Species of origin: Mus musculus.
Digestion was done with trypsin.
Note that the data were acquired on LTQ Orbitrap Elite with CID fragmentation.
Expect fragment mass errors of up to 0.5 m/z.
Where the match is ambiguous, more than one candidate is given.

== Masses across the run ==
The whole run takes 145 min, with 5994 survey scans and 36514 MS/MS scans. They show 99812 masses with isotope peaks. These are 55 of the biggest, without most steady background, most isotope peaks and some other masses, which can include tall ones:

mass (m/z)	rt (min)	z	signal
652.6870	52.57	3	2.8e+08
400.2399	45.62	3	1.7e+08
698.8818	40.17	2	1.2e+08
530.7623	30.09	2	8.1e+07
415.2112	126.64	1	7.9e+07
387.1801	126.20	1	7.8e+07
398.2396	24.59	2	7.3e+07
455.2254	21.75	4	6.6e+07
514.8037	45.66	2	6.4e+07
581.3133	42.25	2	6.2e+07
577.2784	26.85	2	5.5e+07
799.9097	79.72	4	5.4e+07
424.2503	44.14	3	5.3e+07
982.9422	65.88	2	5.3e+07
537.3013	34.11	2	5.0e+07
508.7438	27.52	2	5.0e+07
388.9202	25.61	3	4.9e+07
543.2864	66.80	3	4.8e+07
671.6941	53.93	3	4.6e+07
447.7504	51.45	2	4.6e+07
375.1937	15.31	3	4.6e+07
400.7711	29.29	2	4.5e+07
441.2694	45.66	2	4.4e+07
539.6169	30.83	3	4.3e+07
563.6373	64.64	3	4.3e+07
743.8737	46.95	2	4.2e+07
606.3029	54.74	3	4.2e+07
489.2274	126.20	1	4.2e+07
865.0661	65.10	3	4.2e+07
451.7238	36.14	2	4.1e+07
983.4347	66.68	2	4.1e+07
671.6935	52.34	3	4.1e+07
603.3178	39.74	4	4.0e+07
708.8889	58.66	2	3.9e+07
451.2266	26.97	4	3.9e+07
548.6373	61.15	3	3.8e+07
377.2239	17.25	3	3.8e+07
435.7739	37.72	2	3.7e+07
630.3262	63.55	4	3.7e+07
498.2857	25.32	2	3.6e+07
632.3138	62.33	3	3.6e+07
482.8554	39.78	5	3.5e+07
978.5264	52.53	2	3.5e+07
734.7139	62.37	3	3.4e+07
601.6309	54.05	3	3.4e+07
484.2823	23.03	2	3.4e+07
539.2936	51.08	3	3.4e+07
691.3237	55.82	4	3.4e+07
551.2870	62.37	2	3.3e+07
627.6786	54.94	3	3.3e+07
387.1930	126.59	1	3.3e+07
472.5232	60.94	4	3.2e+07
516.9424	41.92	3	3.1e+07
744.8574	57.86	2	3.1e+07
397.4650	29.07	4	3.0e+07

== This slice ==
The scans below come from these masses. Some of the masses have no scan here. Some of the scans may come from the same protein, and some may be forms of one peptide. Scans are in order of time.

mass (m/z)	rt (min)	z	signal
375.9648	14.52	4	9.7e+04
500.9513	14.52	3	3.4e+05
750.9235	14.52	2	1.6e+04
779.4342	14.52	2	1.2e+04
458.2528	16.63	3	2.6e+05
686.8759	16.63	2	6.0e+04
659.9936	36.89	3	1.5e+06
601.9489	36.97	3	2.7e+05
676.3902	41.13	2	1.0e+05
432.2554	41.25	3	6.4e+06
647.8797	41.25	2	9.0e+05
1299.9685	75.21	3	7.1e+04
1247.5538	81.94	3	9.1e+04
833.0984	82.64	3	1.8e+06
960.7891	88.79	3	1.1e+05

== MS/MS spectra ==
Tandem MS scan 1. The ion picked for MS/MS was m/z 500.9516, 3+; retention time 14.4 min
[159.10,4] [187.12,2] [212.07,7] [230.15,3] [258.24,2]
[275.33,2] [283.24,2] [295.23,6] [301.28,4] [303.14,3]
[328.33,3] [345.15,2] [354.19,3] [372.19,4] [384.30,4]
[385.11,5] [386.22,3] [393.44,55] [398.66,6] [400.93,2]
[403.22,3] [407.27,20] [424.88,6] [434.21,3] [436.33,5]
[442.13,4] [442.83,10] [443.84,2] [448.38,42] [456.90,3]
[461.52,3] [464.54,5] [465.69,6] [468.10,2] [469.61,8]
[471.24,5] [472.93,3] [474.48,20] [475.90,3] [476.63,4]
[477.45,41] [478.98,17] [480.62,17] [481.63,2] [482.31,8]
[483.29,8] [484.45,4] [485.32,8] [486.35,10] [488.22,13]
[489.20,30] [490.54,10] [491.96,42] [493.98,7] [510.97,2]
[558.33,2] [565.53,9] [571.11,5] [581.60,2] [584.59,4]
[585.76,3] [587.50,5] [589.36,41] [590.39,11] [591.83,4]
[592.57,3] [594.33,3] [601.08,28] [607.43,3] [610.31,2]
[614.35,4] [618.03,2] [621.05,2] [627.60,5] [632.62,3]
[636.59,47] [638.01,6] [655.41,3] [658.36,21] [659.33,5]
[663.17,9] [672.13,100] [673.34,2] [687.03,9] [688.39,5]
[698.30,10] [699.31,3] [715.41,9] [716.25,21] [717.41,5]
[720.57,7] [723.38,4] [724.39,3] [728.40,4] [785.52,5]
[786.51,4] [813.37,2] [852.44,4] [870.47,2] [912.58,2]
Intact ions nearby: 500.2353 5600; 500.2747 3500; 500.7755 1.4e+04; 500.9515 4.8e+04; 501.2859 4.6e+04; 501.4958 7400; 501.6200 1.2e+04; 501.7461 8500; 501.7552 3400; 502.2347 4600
Annotated peaks: y2 +KK = 275.33 | y3 +Q = 403.22 | y5 +SV = 589.36 | y6 +V = 688.39 | y7 +P = 785.52 | y7(2+) = 393.44 | y10(2+) +KSE = 565.53 | y11(2+) +A = 601.08 | y12(2+) +A = 636.59 | y13(2+) +A = 672.13 | y14(2+) +S = 715.41 | y14(3+) = 477.45 | b2 +AS = 159.10 | b3 +A = 230.15 | b4 +A = 301.28 | b5 +A = 372.19 | b8 +KSE = 716.25 | b9 +P = 813.37 | b9(2+) = 407.27 | b10 +V = 912.58 | y4-NH3 = 485.32 | y13-H2O(2+) = 663.17 | b8-H2O = 698.30 | y5 M+1 = 590.39 | b8-H2O M+1 = 699.31 | b8 M+1 = 717.41
Best hit: ASAAAKSEPVSVQKK, probability 99%
Source protein: PDZ and LIM domain 5 (Pdlim5, Q9CRA2)

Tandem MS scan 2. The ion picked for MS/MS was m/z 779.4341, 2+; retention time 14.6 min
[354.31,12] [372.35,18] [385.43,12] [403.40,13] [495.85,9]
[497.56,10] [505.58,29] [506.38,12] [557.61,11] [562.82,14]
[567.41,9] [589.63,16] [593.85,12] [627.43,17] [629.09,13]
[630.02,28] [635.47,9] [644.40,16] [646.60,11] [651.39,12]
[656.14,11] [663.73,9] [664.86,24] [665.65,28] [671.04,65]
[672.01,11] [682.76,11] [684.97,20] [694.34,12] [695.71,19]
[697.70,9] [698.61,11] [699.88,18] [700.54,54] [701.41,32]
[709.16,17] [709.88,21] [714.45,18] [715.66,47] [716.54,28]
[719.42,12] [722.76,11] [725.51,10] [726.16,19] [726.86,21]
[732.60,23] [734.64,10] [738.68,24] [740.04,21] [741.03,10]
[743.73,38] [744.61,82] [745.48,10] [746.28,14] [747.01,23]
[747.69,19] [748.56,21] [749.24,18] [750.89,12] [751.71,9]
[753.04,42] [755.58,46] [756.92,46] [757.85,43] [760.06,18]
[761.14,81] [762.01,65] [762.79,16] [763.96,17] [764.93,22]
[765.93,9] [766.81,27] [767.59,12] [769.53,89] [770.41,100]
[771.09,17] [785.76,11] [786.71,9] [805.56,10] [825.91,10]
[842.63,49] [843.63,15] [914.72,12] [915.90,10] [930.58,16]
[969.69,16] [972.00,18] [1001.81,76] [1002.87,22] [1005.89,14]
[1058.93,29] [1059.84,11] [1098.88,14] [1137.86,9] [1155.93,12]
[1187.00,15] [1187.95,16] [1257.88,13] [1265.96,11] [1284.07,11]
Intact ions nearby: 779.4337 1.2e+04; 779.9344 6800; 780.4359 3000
Annotated peaks: no assignments
Best hit: unidentified

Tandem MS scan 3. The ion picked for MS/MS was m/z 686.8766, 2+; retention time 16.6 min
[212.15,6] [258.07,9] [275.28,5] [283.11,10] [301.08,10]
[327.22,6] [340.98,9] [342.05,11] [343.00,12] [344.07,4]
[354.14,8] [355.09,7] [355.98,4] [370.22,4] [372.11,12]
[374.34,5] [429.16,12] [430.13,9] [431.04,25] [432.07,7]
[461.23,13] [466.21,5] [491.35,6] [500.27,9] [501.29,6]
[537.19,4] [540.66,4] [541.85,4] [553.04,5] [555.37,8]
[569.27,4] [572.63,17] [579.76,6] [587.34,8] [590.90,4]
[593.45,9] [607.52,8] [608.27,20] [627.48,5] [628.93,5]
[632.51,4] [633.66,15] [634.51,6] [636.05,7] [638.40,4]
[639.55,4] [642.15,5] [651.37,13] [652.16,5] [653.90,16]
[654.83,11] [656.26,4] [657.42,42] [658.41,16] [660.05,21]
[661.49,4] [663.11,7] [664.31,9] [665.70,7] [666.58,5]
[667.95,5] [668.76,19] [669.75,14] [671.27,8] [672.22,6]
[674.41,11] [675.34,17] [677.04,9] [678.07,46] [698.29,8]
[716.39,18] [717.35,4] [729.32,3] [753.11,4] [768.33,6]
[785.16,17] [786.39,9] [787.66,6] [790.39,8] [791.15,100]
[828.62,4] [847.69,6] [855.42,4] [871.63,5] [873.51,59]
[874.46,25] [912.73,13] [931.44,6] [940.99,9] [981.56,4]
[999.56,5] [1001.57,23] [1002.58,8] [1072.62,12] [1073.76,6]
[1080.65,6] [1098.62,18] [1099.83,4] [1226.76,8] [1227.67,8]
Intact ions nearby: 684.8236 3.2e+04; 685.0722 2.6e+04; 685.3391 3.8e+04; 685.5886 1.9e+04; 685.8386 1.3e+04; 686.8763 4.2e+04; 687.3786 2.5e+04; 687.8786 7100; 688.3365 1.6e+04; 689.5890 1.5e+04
Compared with scan 1, the neutral mass is about 128.09 Da lighter. Shared peaks include that scan's b4, b5 and b8. Moved by the same mass, divided by the ion's charge: scan 1's y3 to 275.28 (y2 here), y5 to 461.23 (y4 here), y7 to 657.42 (y6 here), y12(2+) to 572.63 (y11(2+) here), y14(2+) to 651.37 (y13(2+) here).
Annotated peaks: y2 +QK = 275.28 | y3 +V = 374.34 | y4 +S = 461.23 | y6 +PV = 657.42 | y8 +SE = 873.51 | y9 +K = 1001.57 | y10 +A = 1072.62 | y11(2+) +A = 572.63 | y13(2+) +SA = 651.37 | b4 = 301.08 | b5 +A = 372.11 | b6 +K = 500.27 | b7 +S = 587.34 | b8 +E = 716.39 | b11 +PVS = 999.56 | b12 +V = 1098.62 | b13 +Q = 1226.76 | y8-H2O = 855.42 | b3-H2O = 212.15 | b4-H2O = 283.11 | b5-H2O = 354.14 | b7-H2O = 569.27 | b8-H2O = 698.29 | b11-H2O = 981.56 | b12-H2O = 1080.65 | prec-H2O(2+) = 678.07 | y6 M+1 = 658.41 | b8 M+1 = 717.35 | y8 M+1 = 874.46 | y9 M+1 = 1002.58 | y10 M+1 = 1073.76
Best hit: ASAAAKSEPVSVQK, probability 99%
Source protein: PDZ and LIM domain 5 (Pdlim5, Q9CRA2)

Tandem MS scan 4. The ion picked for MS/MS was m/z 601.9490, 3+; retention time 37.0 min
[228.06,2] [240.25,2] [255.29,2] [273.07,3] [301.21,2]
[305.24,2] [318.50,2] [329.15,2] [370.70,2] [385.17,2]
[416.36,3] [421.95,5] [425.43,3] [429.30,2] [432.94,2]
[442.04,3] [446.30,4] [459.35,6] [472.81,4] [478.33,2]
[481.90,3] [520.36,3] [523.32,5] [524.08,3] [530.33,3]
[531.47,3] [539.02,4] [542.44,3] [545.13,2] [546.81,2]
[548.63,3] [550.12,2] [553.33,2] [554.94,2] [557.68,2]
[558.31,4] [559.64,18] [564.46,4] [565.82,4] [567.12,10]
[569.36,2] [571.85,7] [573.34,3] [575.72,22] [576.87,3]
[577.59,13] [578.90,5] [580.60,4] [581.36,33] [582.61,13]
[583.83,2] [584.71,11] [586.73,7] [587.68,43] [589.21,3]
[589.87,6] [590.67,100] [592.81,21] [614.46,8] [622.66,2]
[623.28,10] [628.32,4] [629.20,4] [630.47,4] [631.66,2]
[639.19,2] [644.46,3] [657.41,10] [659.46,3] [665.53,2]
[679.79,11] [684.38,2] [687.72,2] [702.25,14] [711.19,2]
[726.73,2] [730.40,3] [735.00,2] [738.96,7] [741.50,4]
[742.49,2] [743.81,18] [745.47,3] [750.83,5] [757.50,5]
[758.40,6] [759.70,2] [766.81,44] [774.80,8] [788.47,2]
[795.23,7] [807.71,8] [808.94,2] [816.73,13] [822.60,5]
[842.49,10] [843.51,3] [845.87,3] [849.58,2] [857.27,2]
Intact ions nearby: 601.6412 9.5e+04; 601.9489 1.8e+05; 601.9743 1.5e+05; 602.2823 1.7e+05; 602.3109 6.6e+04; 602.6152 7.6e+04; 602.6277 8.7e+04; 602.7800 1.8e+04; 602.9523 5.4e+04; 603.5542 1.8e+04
Annotated peaks: y3 +ASK = 305.24 | y7 = 745.47 | y8 +P = 842.49 | y12(2+) = 702.25 | y13(2+) +E = 766.81 | y14(2+) +T = 816.73 | b2 +[Carbamidomethyl]-NT = 273.07 | y8 M+1 = 843.51
Best hit: [Carbamidomethyl]-NTEFYHIPTHSDASK, probability 40%; else something else, probability 60%
Source protein: PDZ and LIM domain 5 (Pdlim5, Q9CRA2), if the peptide is right

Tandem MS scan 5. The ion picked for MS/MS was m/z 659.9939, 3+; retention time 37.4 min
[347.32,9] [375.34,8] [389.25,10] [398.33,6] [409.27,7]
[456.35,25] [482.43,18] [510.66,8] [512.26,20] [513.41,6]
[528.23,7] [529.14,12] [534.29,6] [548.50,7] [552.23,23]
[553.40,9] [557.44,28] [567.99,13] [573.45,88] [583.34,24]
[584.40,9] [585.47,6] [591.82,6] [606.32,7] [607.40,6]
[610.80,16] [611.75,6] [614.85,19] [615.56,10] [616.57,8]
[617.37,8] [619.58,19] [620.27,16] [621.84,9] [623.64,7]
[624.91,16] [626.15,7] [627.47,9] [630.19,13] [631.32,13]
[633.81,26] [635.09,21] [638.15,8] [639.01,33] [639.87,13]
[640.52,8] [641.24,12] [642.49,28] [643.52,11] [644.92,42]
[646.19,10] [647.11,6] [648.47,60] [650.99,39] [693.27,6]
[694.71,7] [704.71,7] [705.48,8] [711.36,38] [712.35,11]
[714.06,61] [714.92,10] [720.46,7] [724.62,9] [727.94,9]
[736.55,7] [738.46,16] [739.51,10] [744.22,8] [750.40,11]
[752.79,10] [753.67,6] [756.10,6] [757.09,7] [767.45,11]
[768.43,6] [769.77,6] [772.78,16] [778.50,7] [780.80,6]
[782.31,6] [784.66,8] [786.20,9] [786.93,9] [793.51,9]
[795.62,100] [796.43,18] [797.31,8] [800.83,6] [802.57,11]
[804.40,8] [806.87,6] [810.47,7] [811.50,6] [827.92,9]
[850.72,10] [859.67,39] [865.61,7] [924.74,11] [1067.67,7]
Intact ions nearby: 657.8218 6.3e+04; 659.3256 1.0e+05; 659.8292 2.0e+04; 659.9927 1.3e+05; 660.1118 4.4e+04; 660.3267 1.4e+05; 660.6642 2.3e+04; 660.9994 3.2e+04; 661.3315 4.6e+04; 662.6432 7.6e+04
Annotated peaks: y3 +TVR = 375.34 | y4 +H = 512.26 | y5 +A = 583.34 | y6 +Q = 711.36 | y7 +V = 810.47 | y8(2+) +T = 456.35 | y10(2+) +SD = 557.44 | y11(2+) +D = 614.85 | y13(2+) +VV = 714.06 | y14(2+) +Y = 795.62 | y15(2+) +K = 859.67 | y15(3+) = 573.45 | b3 +MEK = 389.25 | b4 +Y = 552.23 | b6 +VV = 750.40 | b14(2+) = 802.57 | b14-H2O(2+) or y7-NH3 = 793.51 | y4 M+1 = 513.41 | b4 M+1 = 553.40 | y5 M+1 = 584.40 | y6 M+1 = 712.35
Best hit: MEKYVVDSDTVQAHTVR, probability 99%
Source protein: Synaptopodin-2 (Synpo2, Q91YE8)

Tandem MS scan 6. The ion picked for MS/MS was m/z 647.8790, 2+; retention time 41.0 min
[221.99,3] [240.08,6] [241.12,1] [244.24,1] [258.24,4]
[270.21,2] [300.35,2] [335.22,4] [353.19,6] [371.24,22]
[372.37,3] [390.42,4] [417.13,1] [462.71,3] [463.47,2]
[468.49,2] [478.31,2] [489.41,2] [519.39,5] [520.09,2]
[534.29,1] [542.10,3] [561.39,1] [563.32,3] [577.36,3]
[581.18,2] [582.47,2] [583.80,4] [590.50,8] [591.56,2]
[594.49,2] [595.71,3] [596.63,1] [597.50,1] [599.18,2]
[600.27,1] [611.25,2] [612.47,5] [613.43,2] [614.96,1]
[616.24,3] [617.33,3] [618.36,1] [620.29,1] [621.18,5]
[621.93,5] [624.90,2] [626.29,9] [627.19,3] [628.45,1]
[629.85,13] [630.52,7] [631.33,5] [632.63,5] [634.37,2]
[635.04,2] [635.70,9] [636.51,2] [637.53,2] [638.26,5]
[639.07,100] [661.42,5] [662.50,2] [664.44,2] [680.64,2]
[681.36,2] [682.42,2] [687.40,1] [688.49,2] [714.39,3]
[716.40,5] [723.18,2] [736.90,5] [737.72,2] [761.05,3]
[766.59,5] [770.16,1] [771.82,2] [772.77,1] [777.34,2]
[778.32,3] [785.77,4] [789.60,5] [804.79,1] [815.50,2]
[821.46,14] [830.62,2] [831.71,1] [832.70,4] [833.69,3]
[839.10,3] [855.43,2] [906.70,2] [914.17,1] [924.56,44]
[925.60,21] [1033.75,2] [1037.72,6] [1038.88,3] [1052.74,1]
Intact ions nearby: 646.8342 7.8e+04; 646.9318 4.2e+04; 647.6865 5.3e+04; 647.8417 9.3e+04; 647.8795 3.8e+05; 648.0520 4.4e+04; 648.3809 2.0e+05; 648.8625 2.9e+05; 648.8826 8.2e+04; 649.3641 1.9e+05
Annotated peaks: y5 = 577.36 | y6 +H = 714.39 | y8 +PL = 924.56 | y9 +I = 1037.72 | b2 +EK = 258.24 | b3 +I = 371.24 | b2-H2O = 240.08 | b3-H2O = 353.19 | b5-H2O = 563.32 | prec-H2O(2+) = 639.07 | b3 M+1 = 372.37 | y8 M+1 = 925.60 | y9 M+1 = 1038.88
Best hit: EKIPLHVFSPK, probability 98%
Source protein: PDZ and LIM domain 5 (Pdlim5, Q9CRA2)

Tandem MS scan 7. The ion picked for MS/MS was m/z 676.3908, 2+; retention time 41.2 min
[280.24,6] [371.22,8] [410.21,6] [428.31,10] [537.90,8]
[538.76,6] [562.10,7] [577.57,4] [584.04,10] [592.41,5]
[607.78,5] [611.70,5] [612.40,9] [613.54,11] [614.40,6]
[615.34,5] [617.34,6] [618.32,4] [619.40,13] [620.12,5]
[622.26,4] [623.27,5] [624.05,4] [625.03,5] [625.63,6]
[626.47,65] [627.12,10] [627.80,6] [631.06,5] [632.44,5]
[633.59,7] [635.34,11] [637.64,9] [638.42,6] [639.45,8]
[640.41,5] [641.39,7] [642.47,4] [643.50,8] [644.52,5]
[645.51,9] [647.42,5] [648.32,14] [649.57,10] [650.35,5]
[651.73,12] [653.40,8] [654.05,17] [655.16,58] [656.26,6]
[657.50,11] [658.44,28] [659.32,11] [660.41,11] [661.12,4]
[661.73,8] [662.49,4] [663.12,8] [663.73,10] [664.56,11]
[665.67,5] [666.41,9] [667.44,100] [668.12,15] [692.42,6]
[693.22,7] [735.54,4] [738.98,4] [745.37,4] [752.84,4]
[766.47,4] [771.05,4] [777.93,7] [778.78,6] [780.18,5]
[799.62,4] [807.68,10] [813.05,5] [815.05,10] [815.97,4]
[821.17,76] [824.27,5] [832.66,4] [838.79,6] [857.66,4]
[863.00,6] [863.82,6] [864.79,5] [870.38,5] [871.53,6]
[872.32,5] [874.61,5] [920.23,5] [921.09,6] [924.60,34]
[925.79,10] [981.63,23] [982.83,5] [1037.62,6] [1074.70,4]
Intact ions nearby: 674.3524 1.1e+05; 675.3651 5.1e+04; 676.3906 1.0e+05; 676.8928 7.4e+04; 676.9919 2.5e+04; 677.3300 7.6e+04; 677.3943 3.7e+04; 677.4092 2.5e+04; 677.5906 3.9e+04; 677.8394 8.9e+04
Annotated peaks: no assignments
Best hit: unknown

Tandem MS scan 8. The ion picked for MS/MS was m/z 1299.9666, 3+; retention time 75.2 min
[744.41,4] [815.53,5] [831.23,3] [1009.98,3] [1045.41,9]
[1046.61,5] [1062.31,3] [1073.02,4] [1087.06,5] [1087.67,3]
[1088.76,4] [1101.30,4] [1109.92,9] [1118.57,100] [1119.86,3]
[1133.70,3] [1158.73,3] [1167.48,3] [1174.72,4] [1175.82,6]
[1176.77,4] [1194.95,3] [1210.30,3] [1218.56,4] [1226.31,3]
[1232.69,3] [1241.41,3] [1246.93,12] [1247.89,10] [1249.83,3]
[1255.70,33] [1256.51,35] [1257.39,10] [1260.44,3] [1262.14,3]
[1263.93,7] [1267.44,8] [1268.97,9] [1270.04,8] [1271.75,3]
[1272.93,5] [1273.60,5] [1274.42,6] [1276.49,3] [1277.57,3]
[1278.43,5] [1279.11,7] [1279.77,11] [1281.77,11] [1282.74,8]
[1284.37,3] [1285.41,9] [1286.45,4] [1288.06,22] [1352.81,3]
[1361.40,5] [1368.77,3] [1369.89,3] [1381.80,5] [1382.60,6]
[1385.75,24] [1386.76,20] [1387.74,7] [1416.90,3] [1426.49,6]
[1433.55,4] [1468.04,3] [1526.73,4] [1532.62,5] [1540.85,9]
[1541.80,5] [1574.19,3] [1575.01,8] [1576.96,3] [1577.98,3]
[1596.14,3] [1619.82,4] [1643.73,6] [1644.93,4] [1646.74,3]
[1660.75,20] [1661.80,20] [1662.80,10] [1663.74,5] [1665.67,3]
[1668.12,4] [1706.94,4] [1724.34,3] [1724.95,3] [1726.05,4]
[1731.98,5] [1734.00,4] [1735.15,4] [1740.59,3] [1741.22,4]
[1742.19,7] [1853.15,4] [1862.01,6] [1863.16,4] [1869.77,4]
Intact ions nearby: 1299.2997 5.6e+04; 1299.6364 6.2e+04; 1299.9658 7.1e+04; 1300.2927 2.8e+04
Annotated peaks: b13 = 1426.49 | y22-H2O(2+) = 1255.70
Best hit: FASEIVDTVYEDGDSIRVGLVQYNSDPTDEFFLR at M+1, probability 30%; else something else, probability 70%
Source protein: Collagen alpha-3(VI) chain (Col6a3, E9PWQ3), if the peptide is right

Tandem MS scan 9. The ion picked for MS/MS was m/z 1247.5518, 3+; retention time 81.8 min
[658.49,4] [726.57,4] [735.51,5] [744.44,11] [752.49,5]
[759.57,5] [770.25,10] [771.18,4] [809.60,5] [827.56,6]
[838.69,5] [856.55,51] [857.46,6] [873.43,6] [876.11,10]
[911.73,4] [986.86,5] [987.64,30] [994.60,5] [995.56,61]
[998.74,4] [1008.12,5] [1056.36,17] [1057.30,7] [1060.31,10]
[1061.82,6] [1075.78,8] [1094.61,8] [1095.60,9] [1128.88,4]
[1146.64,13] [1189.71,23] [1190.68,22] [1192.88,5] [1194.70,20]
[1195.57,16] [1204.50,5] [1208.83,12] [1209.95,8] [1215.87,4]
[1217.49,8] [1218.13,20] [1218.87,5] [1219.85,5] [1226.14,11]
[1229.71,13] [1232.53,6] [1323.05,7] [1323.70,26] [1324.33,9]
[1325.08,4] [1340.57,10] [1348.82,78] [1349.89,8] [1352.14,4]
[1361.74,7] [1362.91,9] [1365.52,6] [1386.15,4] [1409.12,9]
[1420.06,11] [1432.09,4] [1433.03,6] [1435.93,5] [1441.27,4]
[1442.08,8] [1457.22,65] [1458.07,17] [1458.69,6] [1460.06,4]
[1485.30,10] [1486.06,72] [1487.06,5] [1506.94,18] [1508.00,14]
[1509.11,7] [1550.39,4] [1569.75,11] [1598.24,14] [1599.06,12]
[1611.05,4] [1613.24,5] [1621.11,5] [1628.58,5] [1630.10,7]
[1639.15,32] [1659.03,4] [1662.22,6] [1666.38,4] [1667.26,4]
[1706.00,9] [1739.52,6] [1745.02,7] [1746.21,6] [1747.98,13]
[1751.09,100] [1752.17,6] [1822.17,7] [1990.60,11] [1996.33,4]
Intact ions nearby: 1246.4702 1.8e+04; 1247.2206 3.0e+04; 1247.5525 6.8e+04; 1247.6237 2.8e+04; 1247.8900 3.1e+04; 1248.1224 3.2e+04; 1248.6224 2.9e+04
Annotated peaks: no assignments
Best hit: not identified

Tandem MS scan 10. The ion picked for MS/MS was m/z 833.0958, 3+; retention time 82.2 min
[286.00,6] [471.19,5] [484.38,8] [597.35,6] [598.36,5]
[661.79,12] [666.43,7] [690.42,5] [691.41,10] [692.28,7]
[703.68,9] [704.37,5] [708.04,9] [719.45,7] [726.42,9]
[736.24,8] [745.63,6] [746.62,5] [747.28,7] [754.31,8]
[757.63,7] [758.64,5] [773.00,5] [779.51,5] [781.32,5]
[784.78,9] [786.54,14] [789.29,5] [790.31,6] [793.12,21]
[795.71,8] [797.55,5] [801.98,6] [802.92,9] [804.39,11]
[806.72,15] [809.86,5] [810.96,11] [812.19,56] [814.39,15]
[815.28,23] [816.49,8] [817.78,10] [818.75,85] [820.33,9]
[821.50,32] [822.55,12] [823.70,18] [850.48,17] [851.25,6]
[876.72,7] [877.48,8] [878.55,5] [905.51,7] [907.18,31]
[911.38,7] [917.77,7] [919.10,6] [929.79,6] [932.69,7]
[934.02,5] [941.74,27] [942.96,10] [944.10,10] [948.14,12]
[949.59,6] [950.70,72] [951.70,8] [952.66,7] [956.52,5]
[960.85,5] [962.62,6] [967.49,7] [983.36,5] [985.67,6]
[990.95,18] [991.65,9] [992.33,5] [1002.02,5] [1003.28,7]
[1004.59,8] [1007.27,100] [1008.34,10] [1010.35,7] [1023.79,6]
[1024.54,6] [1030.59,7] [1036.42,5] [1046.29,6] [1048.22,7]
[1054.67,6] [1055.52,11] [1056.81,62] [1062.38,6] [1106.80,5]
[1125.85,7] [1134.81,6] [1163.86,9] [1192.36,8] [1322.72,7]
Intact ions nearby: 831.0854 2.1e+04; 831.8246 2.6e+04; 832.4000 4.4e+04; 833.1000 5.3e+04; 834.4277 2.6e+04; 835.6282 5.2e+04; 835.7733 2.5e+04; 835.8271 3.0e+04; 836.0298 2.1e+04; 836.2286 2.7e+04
Annotated peaks: y13(2+) = 708.04 | y15(2+) +GI = 793.12 | y16(2+) +D = 850.48 | y17(2+) +I = 907.18 | y18(2+) +S = 950.70 | y19(2+) +L = 1007.27 | y20(2+) +V = 1056.81 | y22(2+) +DV = 1163.86 | y23(2+) +G = 1192.36 | b3 +IGD = 286.00 | b5 +VV = 484.38 | b6 +L = 597.35 | b8 +SI = 797.55 | b7-H2O = 666.43 | b17-H2O(2+) = 820.33
Best hit: IGDVVLSIDGISAQGMTHLEAQNK at M+1, probability 50%; else IGDVVLSIDGISAQGMTHLEAQN[Deamidated]K, probability 25%; else IGDVVLSIDGISAQGMTHLEAQ[Deamidated]NK, probability 15%
Source protein: PDZ and LIM domain 5 (Pdlim5, Q9CRA2)

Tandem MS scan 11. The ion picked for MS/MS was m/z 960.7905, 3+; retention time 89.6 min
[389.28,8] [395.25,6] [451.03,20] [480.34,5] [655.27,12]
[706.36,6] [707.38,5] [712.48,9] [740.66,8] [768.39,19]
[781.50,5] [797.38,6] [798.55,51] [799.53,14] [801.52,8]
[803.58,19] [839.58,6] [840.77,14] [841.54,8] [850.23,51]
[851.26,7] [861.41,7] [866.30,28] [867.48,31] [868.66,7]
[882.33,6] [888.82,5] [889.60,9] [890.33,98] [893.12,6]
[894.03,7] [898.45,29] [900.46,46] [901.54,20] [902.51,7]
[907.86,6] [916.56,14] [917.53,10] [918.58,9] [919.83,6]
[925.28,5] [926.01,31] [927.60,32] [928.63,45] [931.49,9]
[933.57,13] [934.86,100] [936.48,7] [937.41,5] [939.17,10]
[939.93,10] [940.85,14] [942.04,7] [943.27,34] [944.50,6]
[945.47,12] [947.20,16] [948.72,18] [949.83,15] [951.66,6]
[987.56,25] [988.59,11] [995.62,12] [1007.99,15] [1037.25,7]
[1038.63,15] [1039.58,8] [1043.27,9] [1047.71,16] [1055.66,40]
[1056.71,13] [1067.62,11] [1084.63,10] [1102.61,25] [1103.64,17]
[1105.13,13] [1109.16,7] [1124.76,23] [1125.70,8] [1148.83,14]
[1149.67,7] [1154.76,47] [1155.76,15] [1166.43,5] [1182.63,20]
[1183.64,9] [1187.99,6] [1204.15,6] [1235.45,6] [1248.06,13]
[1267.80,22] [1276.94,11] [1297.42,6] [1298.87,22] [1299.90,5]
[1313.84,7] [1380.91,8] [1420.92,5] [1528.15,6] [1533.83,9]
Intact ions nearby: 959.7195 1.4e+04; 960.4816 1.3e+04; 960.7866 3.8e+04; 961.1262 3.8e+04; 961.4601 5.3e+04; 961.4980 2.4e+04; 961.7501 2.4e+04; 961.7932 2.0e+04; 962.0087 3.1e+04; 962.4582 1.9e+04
Annotated peaks: no assignments
Best hit: not identified

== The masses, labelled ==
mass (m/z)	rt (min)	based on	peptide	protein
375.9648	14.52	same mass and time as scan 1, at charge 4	ASAAAKSEPVSVQKK	Pdlim5
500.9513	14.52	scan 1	ASAAAKSEPVSVQKK	Pdlim5
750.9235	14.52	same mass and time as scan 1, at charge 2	ASAAAKSEPVSVQKK	Pdlim5
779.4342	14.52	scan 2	not assigned	-
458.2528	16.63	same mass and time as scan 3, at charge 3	ASAAAKSEPVSVQK	Pdlim5
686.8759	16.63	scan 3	ASAAAKSEPVSVQK	Pdlim5
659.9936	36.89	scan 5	MEKYVVDSDTVQAHTVR	Synpo2
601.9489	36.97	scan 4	[Carbamidomethyl]-NTEFYHIPTHSDASK (only a guess)	Pdlim5, if the peptide is right
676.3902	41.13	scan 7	not assigned	-
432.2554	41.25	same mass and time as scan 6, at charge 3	EKIPLHVFSPK	Pdlim5
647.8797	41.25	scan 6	EKIPLHVFSPK	Pdlim5
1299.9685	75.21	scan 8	FASEIVDTVYEDGDSIRVGLVQYNSDPTDEFFLR at M+1 (only a guess)	Col6a3, if the peptide is right
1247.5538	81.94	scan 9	not assigned	-
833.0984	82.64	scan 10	IGDVVLSIDGISAQGMTHLEAQNK at M+1 (modification uncertain)	Pdlim5
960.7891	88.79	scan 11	not assigned	-

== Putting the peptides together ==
- Scans 1, 3, 6 and 10: 4 peptides of PDZ and LIM domain 5 (Pdlim5, Q9CRA2). These scans cover residues 46-69, 84-98 and 185-195 of its 214 residues. Scan 4 may belong here too.